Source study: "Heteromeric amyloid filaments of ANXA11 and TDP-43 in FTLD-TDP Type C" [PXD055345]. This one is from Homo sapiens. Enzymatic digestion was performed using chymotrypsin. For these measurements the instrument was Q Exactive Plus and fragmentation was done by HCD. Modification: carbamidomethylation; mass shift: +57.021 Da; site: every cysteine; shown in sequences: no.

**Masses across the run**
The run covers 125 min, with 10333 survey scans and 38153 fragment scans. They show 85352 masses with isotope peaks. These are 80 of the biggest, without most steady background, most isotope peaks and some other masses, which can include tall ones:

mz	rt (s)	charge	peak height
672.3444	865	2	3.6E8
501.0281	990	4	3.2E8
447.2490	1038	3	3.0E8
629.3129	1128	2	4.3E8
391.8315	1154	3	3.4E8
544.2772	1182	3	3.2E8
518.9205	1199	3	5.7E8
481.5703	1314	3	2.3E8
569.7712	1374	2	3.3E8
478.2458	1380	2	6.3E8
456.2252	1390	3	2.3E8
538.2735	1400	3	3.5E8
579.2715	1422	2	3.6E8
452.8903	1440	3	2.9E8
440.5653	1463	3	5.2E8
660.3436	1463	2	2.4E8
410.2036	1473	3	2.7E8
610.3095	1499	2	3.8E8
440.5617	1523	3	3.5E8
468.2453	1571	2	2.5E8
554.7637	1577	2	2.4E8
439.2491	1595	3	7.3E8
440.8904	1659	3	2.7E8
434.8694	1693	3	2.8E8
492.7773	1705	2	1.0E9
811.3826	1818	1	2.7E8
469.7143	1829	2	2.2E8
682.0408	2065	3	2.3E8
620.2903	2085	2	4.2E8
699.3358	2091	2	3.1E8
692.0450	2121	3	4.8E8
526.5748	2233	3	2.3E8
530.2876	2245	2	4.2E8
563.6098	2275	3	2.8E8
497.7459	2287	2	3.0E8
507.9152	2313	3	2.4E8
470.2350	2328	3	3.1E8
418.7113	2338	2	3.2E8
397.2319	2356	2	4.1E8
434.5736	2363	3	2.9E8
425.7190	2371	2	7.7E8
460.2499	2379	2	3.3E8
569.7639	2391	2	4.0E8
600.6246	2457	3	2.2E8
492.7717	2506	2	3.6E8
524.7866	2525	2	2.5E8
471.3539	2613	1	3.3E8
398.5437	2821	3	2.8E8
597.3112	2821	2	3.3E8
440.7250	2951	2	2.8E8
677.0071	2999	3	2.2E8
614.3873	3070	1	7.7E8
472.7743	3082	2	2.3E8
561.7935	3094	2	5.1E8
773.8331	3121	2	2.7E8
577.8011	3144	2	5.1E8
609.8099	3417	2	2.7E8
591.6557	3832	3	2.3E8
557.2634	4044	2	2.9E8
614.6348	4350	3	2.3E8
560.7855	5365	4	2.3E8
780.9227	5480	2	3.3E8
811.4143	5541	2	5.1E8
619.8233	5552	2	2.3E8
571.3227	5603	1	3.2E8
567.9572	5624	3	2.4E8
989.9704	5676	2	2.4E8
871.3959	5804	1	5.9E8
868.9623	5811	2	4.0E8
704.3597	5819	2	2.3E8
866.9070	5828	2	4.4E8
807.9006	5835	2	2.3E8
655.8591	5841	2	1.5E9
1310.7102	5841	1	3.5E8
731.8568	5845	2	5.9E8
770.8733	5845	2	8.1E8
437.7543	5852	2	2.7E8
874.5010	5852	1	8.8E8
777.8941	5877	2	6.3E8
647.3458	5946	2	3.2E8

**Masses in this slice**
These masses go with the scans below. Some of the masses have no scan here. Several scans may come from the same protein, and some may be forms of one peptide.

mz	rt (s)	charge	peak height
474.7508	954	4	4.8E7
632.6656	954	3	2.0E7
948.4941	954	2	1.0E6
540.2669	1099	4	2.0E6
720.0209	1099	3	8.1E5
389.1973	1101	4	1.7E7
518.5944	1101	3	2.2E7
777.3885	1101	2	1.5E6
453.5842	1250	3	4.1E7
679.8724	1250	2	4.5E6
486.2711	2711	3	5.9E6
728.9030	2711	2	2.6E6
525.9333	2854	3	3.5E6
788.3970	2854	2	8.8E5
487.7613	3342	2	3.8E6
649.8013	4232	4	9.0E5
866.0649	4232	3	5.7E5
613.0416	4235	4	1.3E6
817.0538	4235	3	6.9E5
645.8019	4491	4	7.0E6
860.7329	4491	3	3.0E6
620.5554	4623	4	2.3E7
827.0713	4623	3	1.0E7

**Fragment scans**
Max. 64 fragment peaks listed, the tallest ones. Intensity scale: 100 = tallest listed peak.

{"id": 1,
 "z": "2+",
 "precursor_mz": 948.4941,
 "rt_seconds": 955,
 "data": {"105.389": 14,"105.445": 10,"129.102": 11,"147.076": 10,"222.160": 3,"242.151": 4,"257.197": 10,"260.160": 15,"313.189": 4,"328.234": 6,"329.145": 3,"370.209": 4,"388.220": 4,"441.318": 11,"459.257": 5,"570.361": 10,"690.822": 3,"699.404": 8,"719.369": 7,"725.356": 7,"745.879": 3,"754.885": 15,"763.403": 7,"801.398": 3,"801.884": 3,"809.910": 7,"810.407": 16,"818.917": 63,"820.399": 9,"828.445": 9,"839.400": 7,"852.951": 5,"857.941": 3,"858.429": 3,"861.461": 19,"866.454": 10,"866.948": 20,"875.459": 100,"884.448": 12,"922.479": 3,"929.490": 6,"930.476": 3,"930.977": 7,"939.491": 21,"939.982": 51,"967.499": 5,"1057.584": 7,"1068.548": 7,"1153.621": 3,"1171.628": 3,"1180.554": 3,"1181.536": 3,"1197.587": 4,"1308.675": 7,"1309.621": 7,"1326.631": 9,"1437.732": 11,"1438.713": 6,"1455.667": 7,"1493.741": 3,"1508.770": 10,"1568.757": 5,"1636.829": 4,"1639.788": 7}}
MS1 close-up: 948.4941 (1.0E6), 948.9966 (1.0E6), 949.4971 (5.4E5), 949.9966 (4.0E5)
Explained peaks: 147.08 is y1+, 242.15 is y2-H2O+, 257.20 is b2+, 260.16 is y2+, 313.19 is AQI internal, 328.23 is b3+, 329.15 is EAQ internal, 370.21 is y3-H2O+, 388.22 is y3+, 441.32 is b4+, 459.26 is y4+, 570.36 is b5+, 699.40 is b6+, 719.37 is b12++, 725.36 is y6+, 745.88 is b13-H2O++, 754.89 is b13++, 809.91 is b14-H2O++, 810.41 is b14-NH3++, 818.92 is b14++, 820.40 is y14++, 828.45 is b7+, 839.40 is y7+, 866.45 is b15-H2O++, 866.95 is b15-NH3++, 875.46 is b15++, 884.45 is y15++, 929.49 is b8+, 939.49 is p-H2O++, 939.98 is p-NH3++, 967.50 is y8+, 1057.58 is b9+, 1068.55 is y9+, 1153.62 is b10-H2O+, 1171.63 is b10+, 1180.55 is y10-NH3+, 1197.59 is y10+, 1326.63 is y11+, 1437.73 is b12+, 1455.67 is y12+, 1508.77 is b13+, 1568.76 is y13+, 1636.83 is b14+, 1639.79 is y14+
Sequence: KKALEEETKNHEAQIQ
Confidence: near certain

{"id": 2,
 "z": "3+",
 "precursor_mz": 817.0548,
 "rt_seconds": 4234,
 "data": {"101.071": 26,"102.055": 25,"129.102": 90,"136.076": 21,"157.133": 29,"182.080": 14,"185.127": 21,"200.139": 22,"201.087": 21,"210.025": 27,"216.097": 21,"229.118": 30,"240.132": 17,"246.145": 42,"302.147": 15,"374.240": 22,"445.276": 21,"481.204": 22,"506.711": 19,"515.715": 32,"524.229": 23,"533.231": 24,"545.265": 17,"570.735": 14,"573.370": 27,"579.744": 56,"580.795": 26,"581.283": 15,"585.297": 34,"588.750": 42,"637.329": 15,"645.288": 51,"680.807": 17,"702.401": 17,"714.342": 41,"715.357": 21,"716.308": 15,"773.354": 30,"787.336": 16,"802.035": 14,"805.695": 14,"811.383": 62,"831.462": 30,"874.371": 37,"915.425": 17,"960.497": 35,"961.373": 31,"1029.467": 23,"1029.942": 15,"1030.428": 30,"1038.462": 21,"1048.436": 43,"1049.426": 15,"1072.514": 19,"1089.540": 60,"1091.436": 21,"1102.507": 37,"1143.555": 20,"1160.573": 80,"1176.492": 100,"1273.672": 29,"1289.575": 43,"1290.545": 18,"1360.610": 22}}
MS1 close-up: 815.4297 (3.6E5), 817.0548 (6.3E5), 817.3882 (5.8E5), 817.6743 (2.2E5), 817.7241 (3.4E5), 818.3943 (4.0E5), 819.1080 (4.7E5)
Explained peaks: 101.07 is Q immonium, 102.06 is a1+, 157.13 is IA-CO internal, 185.13 is IA internal, 200.14 is KA internal, 201.09 is AE internal, 216.10 is SQ internal, 229.12 is y2-NH3+, 246.15 is y2+, 374.24 is y3+, 445.28 is y4+, 481.20 is b8++, 515.72 is b9-H2O++, 573.37 is y5+, 579.74 is b10-H2O++, 580.80 is y10++, 585.30 is b5+, 588.75 is b10++, 637.33 is y11++, 645.29 is b11++, 680.81 is b12++, 714.34 is b6+, 811.38 is p-NH3+++, 831.46 is y7+, 874.37 is b7+, 960.50 is y8+, 1029.47 is b18-H2O++, 1029.94 is b18-NH3++, 1030.43 is b9-H2O+, 1038.46 is b18++, 1048.44 is b9+, 1072.51 is y9-NH3+, 1089.54 is y9+, 1102.51 is b19++, 1143.56 is y10-NH3+, 1160.57 is y10+, 1176.49 is b10+, 1273.67 is y11+, 1289.58 is b11+, 1360.61 is b12+
Sequence: EDRIAECSSQLAEEEEKAKNL
Confidence: near certain

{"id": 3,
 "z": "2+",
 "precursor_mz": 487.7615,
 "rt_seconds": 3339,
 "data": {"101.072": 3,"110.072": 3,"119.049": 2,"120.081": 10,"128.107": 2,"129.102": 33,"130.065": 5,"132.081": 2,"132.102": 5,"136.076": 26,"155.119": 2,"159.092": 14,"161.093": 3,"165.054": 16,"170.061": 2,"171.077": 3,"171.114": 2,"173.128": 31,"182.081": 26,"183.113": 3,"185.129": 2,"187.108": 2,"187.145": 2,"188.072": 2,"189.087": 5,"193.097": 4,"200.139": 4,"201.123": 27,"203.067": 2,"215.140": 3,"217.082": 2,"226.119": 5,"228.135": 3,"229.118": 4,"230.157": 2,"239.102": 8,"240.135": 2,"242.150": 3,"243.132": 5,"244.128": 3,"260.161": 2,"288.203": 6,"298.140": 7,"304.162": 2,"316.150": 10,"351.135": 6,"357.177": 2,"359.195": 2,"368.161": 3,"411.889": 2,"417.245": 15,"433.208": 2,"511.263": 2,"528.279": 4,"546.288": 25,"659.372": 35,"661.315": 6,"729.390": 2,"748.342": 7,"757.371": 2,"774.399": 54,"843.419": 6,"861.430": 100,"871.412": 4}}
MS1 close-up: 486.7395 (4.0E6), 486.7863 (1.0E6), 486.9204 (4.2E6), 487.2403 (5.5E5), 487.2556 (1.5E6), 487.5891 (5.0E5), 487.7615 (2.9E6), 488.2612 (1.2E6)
Explained peaks: 132.10 is y1+, 173.13 is a2+, 183.11 is b2-H2O+, 201.12 is b2+, 203.07 is SD internal, 215.14 is LE-CO internal, 229.12 is DL internal, 243.13 is LE internal, 288.20 is y2+, 298.14 is b3-H2O+, 316.15 is b3+, 417.25 is y3+, 528.28 is y4-H2O+, 546.29 is y4+, 659.37 is y5+, 757.37 is y6-NH3+, 774.40 is y6+, 843.42 is b7+, 861.43 is y7+
Sequence: ISDLEERL
Confidence: near certain

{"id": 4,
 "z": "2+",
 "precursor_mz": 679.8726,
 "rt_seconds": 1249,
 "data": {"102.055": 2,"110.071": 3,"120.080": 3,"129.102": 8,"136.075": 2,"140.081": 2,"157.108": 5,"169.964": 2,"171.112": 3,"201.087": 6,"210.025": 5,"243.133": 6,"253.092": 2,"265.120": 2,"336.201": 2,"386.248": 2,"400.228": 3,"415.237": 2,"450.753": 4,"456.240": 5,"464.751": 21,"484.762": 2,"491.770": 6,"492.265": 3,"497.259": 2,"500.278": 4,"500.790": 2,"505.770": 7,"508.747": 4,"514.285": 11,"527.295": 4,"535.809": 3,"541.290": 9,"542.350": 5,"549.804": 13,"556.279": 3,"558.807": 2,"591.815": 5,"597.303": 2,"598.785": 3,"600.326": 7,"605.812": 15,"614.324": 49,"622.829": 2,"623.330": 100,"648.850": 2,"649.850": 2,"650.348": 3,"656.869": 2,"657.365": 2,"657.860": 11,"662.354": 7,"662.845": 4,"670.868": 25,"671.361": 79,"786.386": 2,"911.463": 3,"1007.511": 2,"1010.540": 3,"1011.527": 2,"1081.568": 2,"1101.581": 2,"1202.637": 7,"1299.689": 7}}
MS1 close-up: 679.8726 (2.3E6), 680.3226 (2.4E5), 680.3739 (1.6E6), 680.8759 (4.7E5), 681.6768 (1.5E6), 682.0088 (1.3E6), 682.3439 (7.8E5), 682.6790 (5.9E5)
Explained peaks: 102.06 is E immonium, 171.11 is VA internal, 201.09 is AE internal, 243.13 is y2-H2O+, 336.20 is b5++, 386.25 is b3+, 400.23 is b6++, 456.24 is b7-NH3++, 464.75 is b7++, 505.77 is b8-NH3++, 514.29 is b8++, 541.29 is b9-NH3++, 542.35 is b4+, 549.80 is b9++, 605.81 is b10-NH3++, 614.32 is b10++, 670.87 is p-H2O++, 671.36 is p-NH3++, 911.46 is b7-NH3+, 1010.54 is b8-NH3+, 1081.57 is b9-NH3+, 1101.58 is y9+, 1202.64 is y10+
Sequence: RTKREQEVAEL
Confidence: near certain

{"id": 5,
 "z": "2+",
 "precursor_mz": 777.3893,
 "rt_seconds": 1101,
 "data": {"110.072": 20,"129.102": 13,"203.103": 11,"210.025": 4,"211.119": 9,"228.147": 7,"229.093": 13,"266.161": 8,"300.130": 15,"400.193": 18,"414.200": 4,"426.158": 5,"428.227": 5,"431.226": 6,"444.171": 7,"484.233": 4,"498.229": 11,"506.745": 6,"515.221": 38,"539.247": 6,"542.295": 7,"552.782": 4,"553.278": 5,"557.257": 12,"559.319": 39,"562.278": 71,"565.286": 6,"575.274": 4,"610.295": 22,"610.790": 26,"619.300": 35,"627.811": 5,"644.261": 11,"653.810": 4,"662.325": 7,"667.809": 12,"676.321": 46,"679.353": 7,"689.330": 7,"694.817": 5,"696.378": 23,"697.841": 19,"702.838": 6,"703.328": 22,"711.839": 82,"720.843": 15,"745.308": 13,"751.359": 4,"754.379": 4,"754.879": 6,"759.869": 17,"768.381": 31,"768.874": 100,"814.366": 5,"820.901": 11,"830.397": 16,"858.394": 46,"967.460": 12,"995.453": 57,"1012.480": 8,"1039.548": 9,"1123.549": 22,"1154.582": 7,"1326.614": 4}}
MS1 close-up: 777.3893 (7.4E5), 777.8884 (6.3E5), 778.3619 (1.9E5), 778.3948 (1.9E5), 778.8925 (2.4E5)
Explained peaks: 110.07 is H immonium, 211.12 is b2-NH3+, 228.15 is b2+, 229.09 is NN internal, 266.16 is HK internal, 300.13 is NNA internal, 400.19 is b4+, 414.20 is y4-NH3+, 428.23 is KNNA internal, 431.23 is y4+, 498.23 is b9++, 515.22 is b5+, 542.30 is y5-NH3+, 553.28 is b10-H2O++, 559.32 is y5+, 562.28 is b10++, 610.30 is b11-H2O++, 610.79 is b11-NH3++, 619.30 is b11++, 644.26 is b6+, 667.81 is b12-NH3++, 676.32 is b12++, 679.35 is y6-NH3+, 696.38 is y6+, 702.84 is b13-H2O++, 703.33 is b13-NH3++, 711.84 is b13++, 745.31 is b7+, 768.38 is p-H2O++, 768.87 is p-NH3++, 830.40 is a8+, 858.39 is b8+, 967.46 is a9+, 995.45 is b9+, 1039.55 is y9+, 1123.55 is b10+, 1154.58 is y10+
Sequence: ARGDDETLHKNNAL
Confidence: near certain

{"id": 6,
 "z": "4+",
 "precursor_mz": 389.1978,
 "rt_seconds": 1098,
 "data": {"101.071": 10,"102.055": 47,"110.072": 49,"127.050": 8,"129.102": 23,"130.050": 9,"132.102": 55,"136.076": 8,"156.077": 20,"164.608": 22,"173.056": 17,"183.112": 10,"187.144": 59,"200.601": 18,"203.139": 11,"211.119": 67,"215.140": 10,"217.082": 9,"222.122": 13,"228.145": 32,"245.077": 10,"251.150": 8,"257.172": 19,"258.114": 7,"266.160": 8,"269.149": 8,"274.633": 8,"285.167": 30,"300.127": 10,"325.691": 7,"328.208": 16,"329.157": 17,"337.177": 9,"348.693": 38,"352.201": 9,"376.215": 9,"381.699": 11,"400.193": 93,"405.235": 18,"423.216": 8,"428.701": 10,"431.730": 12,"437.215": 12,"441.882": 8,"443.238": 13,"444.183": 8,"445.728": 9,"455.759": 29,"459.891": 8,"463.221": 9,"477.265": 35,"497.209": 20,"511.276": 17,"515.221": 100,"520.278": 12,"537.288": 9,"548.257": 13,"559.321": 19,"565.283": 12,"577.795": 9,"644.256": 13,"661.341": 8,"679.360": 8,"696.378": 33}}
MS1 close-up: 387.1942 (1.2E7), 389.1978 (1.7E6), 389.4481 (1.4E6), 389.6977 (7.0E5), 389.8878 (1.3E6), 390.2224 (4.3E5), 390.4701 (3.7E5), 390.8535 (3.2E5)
Same neutral mass as scan 5, at another charge and at about the same time. Recurring here: scan 5's b2+, b4+, b5+, y5+ and y6+.
Explained peaks: 102.06 is E immonium, 110.07 is H immonium, 132.10 is y1+, 173.06 is GD internal, 187.14 is TL-CO internal, 200.60 is b4++, 203.14 is y2+, 211.12 is b2-NH3+, 215.14 is TL internal, 217.08 is DE-CO internal, 228.15 is b2+, 245.08 is DE internal, 251.15 is LH internal, 257.17 is a3+, 258.11 is b5++, 266.16 is HK internal, 285.17 is b3+, 329.16 is RGD internal, 348.69 is y6++, 400.19 is b4+, 405.24 is y7++, 444.18 is RGDD internal, 455.76 is y8++, 497.21 is b5-H2O+, 511.28 is y9-H2O++, 515.22 is b5+, 520.28 is y9++, 559.32 is y5+, 577.80 is y10++, 696.38 is y6+
Sequence: ARGDDETLHKNNAL
Confidence: near certain

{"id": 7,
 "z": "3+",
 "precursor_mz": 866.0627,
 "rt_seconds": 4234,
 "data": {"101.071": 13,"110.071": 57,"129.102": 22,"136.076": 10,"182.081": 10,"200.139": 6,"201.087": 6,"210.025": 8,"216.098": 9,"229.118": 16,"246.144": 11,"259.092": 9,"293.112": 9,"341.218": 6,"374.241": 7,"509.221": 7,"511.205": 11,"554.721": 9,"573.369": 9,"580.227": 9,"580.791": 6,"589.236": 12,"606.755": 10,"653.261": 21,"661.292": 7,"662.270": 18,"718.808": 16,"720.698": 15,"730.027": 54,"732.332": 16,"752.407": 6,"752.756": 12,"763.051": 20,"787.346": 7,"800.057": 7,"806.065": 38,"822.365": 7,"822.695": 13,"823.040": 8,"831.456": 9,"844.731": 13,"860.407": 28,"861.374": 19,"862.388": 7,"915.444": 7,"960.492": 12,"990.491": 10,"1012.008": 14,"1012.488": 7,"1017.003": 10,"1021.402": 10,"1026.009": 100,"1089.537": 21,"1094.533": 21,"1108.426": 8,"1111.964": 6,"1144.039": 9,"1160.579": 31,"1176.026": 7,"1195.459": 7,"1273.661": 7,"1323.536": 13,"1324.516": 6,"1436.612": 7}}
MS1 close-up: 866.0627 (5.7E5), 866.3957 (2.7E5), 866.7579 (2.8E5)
Relative to scan 2, the neutral mass is about 147.02 Da heavier. Shared peaks include scan 2's y3+, y5+, y7+, y8+, y9+, y10+, y10++ and y11+. Shifted by that mass, divided by the ion's charge: scan 2's b5+ to 732.33 (b6+ here), b6+ to 861.37 (b7+ here), b7+ to 1021.40 (b8+ here), b8++ to 554.72 (b9++ here), b9+ to 1195.46 (b10+ here).
Explained peaks: 101.07 is Q immonium, 229.12 is y2-NH3+, 246.14 is y2+, 374.24 is y3+, 511.21 is b8++, 554.72 is b9++, 573.37 is y5+, 580.79 is y10++, 589.24 is b10-H2O++, 653.26 is b11-H2O++, 661.29 is b5+, 662.27 is b11++, 718.81 is b12++, 732.33 is b6+, 831.46 is y7+, 844.73 is p-CH4SO+++, 861.37 is b7+, 960.49 is y8+, 1021.40 is b8+, 1089.54 is y9+, 1094.53 is y19-NH3++, 1108.43 is b9+, 1111.96 is b19++, 1160.58 is y10+, 1176.03 is b20++, 1195.46 is b10+, 1273.66 is y11+, 1323.54 is b11+, 1436.61 is b12+
Sequence: M[Oxidation]EDRIAECSSQLAEEEEKAKNL
Confidence: near certain

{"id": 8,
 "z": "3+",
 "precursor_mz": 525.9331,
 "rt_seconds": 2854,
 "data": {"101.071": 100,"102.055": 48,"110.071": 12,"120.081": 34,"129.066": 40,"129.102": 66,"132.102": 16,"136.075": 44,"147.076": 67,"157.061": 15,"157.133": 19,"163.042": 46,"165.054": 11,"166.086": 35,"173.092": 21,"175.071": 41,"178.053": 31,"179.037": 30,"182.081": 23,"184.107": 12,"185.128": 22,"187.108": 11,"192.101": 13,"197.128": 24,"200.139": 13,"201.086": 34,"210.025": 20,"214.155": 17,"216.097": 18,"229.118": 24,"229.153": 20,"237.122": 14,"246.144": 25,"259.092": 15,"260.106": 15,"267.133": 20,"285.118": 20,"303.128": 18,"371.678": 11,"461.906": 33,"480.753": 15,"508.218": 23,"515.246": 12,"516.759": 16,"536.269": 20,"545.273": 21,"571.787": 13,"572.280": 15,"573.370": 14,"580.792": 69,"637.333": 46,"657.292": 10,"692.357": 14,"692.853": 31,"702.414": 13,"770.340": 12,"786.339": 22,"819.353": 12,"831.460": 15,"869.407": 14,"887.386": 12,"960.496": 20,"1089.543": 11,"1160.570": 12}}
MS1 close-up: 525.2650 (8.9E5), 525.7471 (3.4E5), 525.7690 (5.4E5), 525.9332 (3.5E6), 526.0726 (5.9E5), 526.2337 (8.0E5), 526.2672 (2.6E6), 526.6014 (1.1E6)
Relative to scan 2, this peptide measures about 873.37 Da lighter. Recurring here: that scan's y2+, y5+, y7+, y8+, y9+, y10+, y10++ and y11++. Moved by the same mass: scan 2's b9+ to 175.07 (b2+ here), b10+ to 303.13 (b3+ here).
Explained peaks: 101.07 is Q immonium, 102.06 is E immonium, 132.10 is y1+, 147.08 is a2+, 157.06 is b2-H2O+, 175.07 is b2+, 229.12 is y2-NH3+, 246.14 is y2+, 285.12 is b3-H2O+, 303.13 is b3+, 480.75 is y8++, 536.27 is y9-H2O++, 545.27 is y9++, 571.79 is y10-H2O++, 572.28 is y10-NH3++, 573.37 is y5+, 580.79 is y10++, 637.33 is y11++, 692.36 is y12-H2O++, 692.85 is y12-NH3++, 702.41 is y6+, 831.46 is y7+, 960.50 is y8+, 1089.54 is y9+, 1160.57 is y10+
Sequence: SSQLAEEEEKAKNL
Confidence: near certain

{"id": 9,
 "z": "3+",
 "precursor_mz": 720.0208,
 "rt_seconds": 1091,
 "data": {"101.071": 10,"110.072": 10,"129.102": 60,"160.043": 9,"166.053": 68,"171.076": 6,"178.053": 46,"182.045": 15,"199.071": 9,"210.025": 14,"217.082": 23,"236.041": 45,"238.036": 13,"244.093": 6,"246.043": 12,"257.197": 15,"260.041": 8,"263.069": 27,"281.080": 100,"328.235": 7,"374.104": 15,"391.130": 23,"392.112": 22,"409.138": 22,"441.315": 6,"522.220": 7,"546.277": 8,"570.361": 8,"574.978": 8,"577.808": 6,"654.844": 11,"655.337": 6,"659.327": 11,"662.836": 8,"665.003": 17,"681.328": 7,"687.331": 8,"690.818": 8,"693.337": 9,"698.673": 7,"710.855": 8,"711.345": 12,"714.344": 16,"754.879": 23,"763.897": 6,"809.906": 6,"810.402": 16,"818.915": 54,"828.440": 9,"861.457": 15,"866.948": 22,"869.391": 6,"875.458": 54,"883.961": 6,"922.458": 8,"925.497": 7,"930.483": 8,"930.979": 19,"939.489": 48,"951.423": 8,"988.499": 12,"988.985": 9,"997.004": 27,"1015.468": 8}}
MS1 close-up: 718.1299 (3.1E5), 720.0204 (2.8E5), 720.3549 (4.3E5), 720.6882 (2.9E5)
Against scan 1, the neutral mass is about 262.07 Da heavier. Shared peaks include that scan's b2+, b3+, b4+, b5+, b7+, b13++, b14++ and b15++. Moved by the same mass, divided by the ion's charge: scan 1's y1+ to 409.14 (y3+ here), y2+ to 522.22 (y4+ here), y14++ to 951.42 (y16++ here), y15++ to 1015.47 (y17++ here).
Explained peaks: 101.07 is Q immonium, 110.07 is H immonium, 129.10 is b2++, 166.05 is y1+, 217.08 is y2-CH4SO+, 244.09 is QD internal, 257.20 is b2+, 263.07 is y2-H2O+, 281.08 is y2+, 328.24 is b3+, 391.13 is y3-H2O+, 392.11 is y3-NH3+, 409.14 is y3+, 441.32 is b4+, 522.22 is y4+, 570.36 is b5+, 577.81 is b10-NH3++, 654.84 is b11++, 710.86 is b12-NH3++, 714.34 is p-NH3+++, 754.88 is b13++, 809.91 is b14-H2O++, 810.40 is b14-NH3++, 818.92 is b14++, 828.44 is b7+, 866.95 is b15-NH3++, 875.46 is b15++, 930.48 is b16-H2O++, 930.98 is b16-NH3++, 939.49 is b16++, 951.42 is y16++, 988.50 is b17-NH3++, 997.00 is b17++, 1015.47 is y17++
Sequence: KKALEEETKNHEAQIQDM[Oxidation]
Confidence: near certain

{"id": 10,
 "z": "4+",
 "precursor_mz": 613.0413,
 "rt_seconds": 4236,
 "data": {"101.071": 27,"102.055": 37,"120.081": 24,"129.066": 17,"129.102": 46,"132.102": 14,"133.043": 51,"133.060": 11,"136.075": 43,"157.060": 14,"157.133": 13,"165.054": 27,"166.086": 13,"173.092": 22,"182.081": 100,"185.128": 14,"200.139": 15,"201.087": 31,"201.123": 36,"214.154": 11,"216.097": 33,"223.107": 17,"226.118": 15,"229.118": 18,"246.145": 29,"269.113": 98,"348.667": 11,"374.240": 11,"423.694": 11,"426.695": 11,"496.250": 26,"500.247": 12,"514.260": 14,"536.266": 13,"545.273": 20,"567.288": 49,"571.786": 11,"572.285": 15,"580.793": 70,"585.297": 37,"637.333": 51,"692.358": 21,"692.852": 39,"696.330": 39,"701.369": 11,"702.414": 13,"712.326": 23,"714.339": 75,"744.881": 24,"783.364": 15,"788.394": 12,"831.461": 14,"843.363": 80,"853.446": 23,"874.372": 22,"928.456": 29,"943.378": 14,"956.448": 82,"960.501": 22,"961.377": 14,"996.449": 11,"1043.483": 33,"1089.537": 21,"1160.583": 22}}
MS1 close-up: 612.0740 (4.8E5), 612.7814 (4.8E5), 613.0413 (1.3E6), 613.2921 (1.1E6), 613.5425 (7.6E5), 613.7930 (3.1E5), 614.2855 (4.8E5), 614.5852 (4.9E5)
Same neutral mass as scan 2, at another charge and at about the same time. The peaks in common include scan 2's y2+, y3+, y7+, y8+, y9+, y10+, y10++ and y11++.
Explained peaks: 101.07 is Q immonium, 102.06 is a1+, 132.10 is y1+, 133.04 is C(cam) immonium, 157.13 is IA-CO internal, 173.09 is AE-CO internal, 185.13 is IA internal, 200.14 is KA internal, 201.09 is AE internal, 216.10 is SQ internal, 229.12 is y2-NH3+, 246.15 is y2+, 348.67 is b6-H2O++, 374.24 is y3+, 496.25 is b4-H2O+, 514.26 is b4+, 536.27 is y9-H2O++, 545.27 is y9++, 567.29 is b5-H2O+, 571.79 is y10-H2O++, 572.29 is y10-NH3++, 580.79 is y10++, 585.30 is b5+, 637.33 is y11++, 692.36 is y12-H2O++, 692.85 is y12-NH3++, 696.33 is b6-H2O+, 701.37 is y12++, 702.41 is y6+, 714.34 is b6+, 744.88 is y13++, 788.39 is y14++, 831.46 is y7+, 874.37 is b7+, 960.50 is y8+, 1089.54 is y9+, 1160.58 is y10+
Sequence: EDRIAECSSQLAEEEEKAKNL
Confidence: near certain

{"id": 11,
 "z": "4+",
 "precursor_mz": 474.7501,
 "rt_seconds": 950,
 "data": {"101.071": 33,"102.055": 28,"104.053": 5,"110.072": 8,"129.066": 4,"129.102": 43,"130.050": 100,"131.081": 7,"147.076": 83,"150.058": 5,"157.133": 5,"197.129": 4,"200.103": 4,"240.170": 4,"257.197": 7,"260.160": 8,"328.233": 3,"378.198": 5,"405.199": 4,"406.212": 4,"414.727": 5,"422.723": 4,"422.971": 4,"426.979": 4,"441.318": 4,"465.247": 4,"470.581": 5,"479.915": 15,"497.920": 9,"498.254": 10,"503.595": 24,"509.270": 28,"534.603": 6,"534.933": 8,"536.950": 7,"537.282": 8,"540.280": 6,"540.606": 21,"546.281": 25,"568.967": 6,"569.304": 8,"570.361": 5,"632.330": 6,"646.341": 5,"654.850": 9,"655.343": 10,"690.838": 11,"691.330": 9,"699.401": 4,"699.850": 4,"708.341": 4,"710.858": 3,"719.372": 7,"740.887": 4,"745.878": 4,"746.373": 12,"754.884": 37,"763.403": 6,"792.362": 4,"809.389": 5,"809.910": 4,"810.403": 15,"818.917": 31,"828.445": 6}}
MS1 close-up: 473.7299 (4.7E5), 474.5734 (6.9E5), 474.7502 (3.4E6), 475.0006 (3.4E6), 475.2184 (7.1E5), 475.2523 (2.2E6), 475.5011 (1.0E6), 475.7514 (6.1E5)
Same neutral mass as scan 1, in a different charge state and at about the same time. Recurring here: scan 1's b5+, b6+, b7+, b12++, b13++, b14++, y1+ and y2+.
Explained peaks: 101.07 is Q immonium, 102.06 is E immonium, 110.07 is H immonium, 129.07 is y1-H2O+, 129.10 is b2++, 130.05 is y1-NH3+, 147.08 is y1+, 200.10 is AQ internal, 240.17 is b2-NH3+, 257.20 is b2+, 260.16 is y2+, 328.23 is b3+, 406.21 is b7-NH3++, 414.73 is b7++, 441.32 is b4+, 465.25 is b8++, 479.92 is b12+++, 503.60 is b13+++, 546.28 is b14+++, 570.36 is b5+, 646.34 is b11-NH3++, 654.85 is b11++, 699.40 is b6+, 710.86 is b12-NH3++, 719.37 is b12++, 745.88 is b13-H2O++, 746.37 is b13-NH3++, 754.88 is b13++, 809.91 is b14-H2O++, 810.40 is b14-NH3++, 818.92 is b14++, 828.45 is b7+
Sequence: KKALEEETKNHEAQIQ
Confidence: near certain

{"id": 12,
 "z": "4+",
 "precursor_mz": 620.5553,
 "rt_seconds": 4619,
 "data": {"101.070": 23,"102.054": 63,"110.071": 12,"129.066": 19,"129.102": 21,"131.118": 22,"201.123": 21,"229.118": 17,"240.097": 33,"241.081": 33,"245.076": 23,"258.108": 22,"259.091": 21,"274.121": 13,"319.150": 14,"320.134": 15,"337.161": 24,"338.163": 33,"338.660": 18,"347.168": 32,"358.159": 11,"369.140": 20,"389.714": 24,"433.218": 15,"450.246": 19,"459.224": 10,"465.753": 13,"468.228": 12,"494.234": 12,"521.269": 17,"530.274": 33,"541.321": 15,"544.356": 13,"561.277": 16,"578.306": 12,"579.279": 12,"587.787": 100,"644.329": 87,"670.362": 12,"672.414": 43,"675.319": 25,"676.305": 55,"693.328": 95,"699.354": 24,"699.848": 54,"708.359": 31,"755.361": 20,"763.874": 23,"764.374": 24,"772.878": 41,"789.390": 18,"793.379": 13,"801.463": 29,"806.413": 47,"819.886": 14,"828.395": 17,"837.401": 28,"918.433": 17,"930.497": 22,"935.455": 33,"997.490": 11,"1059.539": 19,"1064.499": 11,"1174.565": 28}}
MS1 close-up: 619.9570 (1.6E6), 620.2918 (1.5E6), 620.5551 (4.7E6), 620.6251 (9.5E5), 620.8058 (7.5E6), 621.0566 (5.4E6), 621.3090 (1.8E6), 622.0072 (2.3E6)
Explained peaks: 101.07 is a1+, 102.05 is E immonium, 110.07 is H immonium, 129.07 is GA internal, 201.12 is DL-CO internal, 229.12 is DL internal, 240.10 is EQ-H2O internal, 241.08 is EE-H2O internal, 245.08 is DE internal, 258.11 is EQ internal, 259.09 is EE internal, 319.15 is b3-H2O+, 320.13 is b3-NH3+, 337.16 is b3+, 338.16 is b6-H2O++, 347.17 is b6++, 358.16 is DLE internal, 433.22 is b4-NH3+, 450.25 is b4+, 459.22 is b8-H2O++, 465.75 is y8++, 468.23 is b8++, 494.23 is HIQD internal, 521.27 is y9-H2O++, 530.27 is y9++, 544.36 is y4+, 561.28 is b5-NH3+, 578.31 is b5+, 579.28 is y10-NH3++, 587.79 is y10++, 644.33 is y11++, 672.41 is y6+, 675.32 is b6-H2O+, 676.31 is b6-NH3+, 693.33 is b6+, 699.35 is y12-H2O++, 699.85 is y12-NH3++, 708.36 is y12++, 763.87 is y13-H2O++, 764.37 is y13-H2O++ 13C, 772.88 is y13++, 789.39 is b7-NH3+, 801.46 is y7+, 806.41 is b7+, 828.40 is y14-H2O++, 837.40 is y14++, 918.43 is b8-NH3+, 930.50 is y8+, 935.46 is b8+, 1059.54 is y9+, 1064.50 is b9+, 1174.57 is y10+
Sequence: QAHIQDLEEQLDEEEGARQKL
Confidence: near certain

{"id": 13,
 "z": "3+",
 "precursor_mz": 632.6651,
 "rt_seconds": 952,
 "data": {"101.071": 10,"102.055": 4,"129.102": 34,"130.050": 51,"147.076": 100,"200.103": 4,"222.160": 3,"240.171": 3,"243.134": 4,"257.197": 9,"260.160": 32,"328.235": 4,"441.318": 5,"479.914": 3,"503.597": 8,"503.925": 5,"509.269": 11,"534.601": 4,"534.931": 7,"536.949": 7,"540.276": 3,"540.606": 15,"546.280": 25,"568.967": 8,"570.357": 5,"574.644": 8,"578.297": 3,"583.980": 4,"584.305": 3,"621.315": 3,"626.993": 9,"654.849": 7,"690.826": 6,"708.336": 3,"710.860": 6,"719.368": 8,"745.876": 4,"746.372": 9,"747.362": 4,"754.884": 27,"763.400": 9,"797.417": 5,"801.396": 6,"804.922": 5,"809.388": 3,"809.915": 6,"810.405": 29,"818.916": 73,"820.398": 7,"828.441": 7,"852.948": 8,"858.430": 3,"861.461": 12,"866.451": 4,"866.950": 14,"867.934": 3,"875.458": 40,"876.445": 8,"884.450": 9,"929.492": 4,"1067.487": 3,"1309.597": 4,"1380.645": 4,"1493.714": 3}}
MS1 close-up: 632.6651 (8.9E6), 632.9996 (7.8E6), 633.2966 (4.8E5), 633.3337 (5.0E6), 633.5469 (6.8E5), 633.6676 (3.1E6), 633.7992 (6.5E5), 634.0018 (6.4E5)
Same neutral mass as scan 1, at another charge and at about the same time. Shared peaks include that scan's b12++, b13++, b14++, b15++, y1+, y2+, y14++ and y15++.
Explained peaks: 101.07 is Q immonium, 102.06 is E immonium, 129.10 is b2++, 130.05 is y1-NH3+, 147.08 is y1+, 200.10 is AQ internal, 240.17 is b2-NH3+, 243.13 is y2-NH3+, 257.20 is b2+, 260.16 is y2+, 328.24 is b3+, 441.32 is b4+, 570.36 is b5+, 626.99 is p-NH3+++, 654.85 is b11++, 708.34 is y6-NH3+, 710.86 is b12-NH3++, 719.37 is b12++, 745.88 is b13-H2O++, 746.37 is b13-NH3++, 754.88 is b13++, 809.92 is b14-H2O++, 810.41 is b14-NH3++, 818.92 is b14++, 820.40 is y14++, 828.44 is b7+, 866.45 is b15-H2O++, 866.95 is b15-NH3++, 875.46 is b15++, 884.45 is y15++, 929.49 is b8+, 1309.60 is y11-NH3+
Sequence: KKALEEETKNHEAQIQ
Confidence: near certain

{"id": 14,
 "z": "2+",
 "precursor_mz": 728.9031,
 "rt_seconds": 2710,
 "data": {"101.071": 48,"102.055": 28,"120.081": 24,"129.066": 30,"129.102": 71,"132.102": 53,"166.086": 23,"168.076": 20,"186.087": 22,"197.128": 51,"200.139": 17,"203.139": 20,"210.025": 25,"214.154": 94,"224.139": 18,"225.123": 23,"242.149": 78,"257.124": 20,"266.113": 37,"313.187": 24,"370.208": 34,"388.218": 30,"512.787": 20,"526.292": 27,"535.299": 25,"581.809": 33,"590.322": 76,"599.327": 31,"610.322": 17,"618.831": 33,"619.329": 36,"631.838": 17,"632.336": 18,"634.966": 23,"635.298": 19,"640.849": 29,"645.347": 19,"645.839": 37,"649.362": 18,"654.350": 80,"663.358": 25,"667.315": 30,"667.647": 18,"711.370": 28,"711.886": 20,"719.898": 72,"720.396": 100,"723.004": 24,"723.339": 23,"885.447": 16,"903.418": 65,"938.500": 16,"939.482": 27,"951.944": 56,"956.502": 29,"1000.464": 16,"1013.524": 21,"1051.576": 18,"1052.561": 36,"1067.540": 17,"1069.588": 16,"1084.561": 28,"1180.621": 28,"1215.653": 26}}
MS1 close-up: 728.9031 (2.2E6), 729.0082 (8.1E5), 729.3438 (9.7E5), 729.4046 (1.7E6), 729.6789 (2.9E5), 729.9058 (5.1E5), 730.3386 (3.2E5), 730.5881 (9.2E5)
Explained peaks: 101.07 is a1+, 102.06 is E immonium, 129.07 is GA internal, 132.10 is y1+, 186.09 is QG internal, 200.14 is AK internal, 203.14 is y2+, 214.15 is a2+, 224.14 is b2-H2O+, 225.12 is b2-NH3+, 242.15 is b2+, 257.12 is QGA internal, 313.19 is b3+, 370.21 is y4-H2O+, 388.22 is y4+, 526.29 is b9-H2O++, 535.30 is b9++, 590.32 is b10-H2O++, 599.33 is b10++, 618.83 is b11-H2O++, 619.33 is b11-NH3++, 654.35 is b12-H2O++, 663.36 is b12++, 719.90 is p-H2O++, 720.40 is p-NH3++, 938.50 is b8-H2O+, 939.48 is b8-NH3+, 956.50 is b8+, 1051.58 is b9-H2O+, 1052.56 is b9-NH3+, 1069.59 is b9+, 1180.62 is b10-NH3+, 1215.65 is y11+
Sequence: QLAKKEEELQGAL
Confidence: near certain

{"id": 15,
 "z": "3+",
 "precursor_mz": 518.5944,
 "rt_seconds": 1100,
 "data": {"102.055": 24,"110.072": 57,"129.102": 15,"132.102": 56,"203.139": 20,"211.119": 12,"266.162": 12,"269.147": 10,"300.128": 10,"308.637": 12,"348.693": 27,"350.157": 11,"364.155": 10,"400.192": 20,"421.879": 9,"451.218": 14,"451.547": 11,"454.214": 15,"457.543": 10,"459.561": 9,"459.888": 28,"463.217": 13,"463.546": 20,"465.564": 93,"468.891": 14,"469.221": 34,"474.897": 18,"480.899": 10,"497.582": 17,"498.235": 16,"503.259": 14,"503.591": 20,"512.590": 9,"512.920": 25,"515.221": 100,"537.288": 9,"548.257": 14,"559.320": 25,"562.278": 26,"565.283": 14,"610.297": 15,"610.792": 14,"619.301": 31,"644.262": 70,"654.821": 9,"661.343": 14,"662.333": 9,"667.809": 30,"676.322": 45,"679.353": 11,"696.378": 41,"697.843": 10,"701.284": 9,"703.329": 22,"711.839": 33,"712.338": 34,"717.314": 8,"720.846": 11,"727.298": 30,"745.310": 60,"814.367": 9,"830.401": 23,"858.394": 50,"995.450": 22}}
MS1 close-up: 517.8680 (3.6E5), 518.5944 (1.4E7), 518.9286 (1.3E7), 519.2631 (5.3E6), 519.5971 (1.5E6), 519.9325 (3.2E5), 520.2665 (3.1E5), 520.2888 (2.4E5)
Same neutral mass as scan 6, at another charge and at about the same time. Recurring here: that scan's b4+, b5+, y1+, y2+, y5+, y6+ and y6++.
Explained peaks: 102.06 is E immonium, 110.07 is H immonium, 132.10 is y1+, 203.14 is y2+, 211.12 is b2-NH3+, 266.16 is HK internal, 300.13 is NNA internal, 348.69 is y6++, 364.16 is b7-H2O++, 400.19 is b4+, 498.24 is b9++, 512.59 is p-H2O+++, 512.92 is p-NH3+++, 515.22 is b5+, 559.32 is y5+, 562.28 is b10++, 610.30 is b11-H2O++, 610.79 is b11-NH3++, 619.30 is b11++, 644.26 is b6+, 667.81 is b12-NH3++, 676.32 is b12++, 679.35 is y6-NH3+, 696.38 is y6+, 703.33 is b13-NH3++, 711.84 is b13++, 712.34 is b13++ 13C, 717.31 is a7+, 727.30 is b7-H2O+, 745.31 is b7+, 830.40 is a8+, 858.39 is b8+, 995.45 is b9+
Sequence: ARGDDETLHKNNAL
Confidence: near certain

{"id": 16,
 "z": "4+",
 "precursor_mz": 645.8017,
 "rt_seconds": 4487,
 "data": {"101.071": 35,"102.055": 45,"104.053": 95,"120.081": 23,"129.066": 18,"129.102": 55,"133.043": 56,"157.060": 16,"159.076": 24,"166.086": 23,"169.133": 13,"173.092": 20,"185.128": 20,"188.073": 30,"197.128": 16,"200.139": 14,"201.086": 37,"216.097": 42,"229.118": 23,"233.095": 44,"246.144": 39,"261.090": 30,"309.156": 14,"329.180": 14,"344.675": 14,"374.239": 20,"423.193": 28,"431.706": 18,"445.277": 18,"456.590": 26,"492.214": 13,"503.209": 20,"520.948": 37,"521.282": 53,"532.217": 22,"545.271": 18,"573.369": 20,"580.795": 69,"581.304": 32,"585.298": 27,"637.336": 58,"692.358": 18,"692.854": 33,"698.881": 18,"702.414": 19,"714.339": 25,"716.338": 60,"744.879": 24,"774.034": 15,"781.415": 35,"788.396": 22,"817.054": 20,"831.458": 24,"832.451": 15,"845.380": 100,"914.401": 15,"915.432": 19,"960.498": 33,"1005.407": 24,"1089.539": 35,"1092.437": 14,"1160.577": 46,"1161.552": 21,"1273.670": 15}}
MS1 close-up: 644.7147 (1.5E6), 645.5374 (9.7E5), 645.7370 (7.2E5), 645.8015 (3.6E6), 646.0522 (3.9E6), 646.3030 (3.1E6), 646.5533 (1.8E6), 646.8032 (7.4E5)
Relative to scan 7, this peptide measures about 15.99 Da lighter. Recurring here: scan 7's y3+, y5+, y7+, y8+, y9+, y10+, y10++ and y11+. Moved by the same mass, divided by the ion's charge: scan 7's b6+ to 716.34, b7+ to 845.38, b8+ to 1005.41, b8++ to 503.21, b9+ to 1092.44.
Explained peaks: 101.07 is Q immonium, 102.06 is E immonium, 104.05 is M immonium, 133.04 is C(cam) immonium, 173.09 is AE-CO internal, 185.13 is IA internal, 200.14 is KA internal, 201.09 is AE internal, 216.10 is SQ internal, 229.12 is y2-NH3+, 233.10 is a2+, 246.14 is y2+, 261.09 is b2+, 329.18 is SQL internal, 374.24 is y3+, 423.19 is b7++, 445.28 is y4+, 503.21 is b8++, 532.22 is b4+, 545.27 is y9++, 573.37 is y5+, 580.80 is y10++, 637.34 is y11++, 692.36 is y12-H2O++, 692.85 is y12-NH3++, 702.41 is y6+, 716.34 is b6+, 744.88 is y13++, 774.03 is y20+++, 788.40 is y14++, 817.05 is y21+++, 831.46 is y7+, 845.38 is b7+, 960.50 is y8+, 1005.41 is b8+, 1089.54 is y9+, 1092.44 is b9+, 1160.58 is y10+, 1273.67 is y11+
Sequence: MEDRIAECSSQLAEEEEKAKNL
Confidence: near certain

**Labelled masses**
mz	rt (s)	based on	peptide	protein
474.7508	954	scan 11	KKALEEETKNHEAQIQ	MYH10
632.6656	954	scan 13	KKALEEETKNHEAQIQ	MYH10
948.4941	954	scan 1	KKALEEETKNHEAQIQ	MYH10
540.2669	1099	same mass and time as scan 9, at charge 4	KKALEEETKNHEAQIQDM[Oxidation]	MYH10
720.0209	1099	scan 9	KKALEEETKNHEAQIQDM[Oxidation]	MYH10
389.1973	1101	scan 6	ARGDDETLHKNNAL	MYH10
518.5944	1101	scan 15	ARGDDETLHKNNAL	MYH10
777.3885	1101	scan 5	ARGDDETLHKNNAL	MYH10
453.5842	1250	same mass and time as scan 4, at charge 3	RTKREQEVAEL	MYH10
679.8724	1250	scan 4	RTKREQEVAEL	MYH10
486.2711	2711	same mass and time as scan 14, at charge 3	QLAKKEEELQGAL	MYH10
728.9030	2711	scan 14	QLAKKEEELQGAL	MYH10
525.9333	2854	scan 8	SSQLAEEEEKAKNL	MYH10
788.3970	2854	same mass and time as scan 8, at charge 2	SSQLAEEEEKAKNL	MYH10
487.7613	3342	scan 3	ISDLEERL	MYH10
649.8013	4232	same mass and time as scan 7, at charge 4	M[Oxidation]EDRIAECSSQLAEEEEKAKNL	MYH10
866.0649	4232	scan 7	M[Oxidation]EDRIAECSSQLAEEEEKAKNL	MYH10
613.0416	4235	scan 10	EDRIAECSSQLAEEEEKAKNL	MYH10
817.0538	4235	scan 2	EDRIAECSSQLAEEEEKAKNL	MYH10
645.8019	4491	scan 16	MEDRIAECSSQLAEEEEKAKNL	MYH10
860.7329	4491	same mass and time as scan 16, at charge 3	MEDRIAECSSQLAEEEEKAKNL	MYH10
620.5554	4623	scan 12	QAHIQDLEEQLDEEEGARQKL	MYH10
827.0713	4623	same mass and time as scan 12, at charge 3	QAHIQDLEEQLDEEEGARQKL	MYH10

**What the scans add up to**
- Scans 1, 2, 3, 4, 5, 6, 7, 8, 9, 10, 11, 12, 13, 14, 15 and 16: 10 peptides of Myosin-10 (MYH10, P35580). These scans cover residues 949-969, 1004-1025, 1036-1043, 1084-1110 and 1169-1197 of its 1976 residues.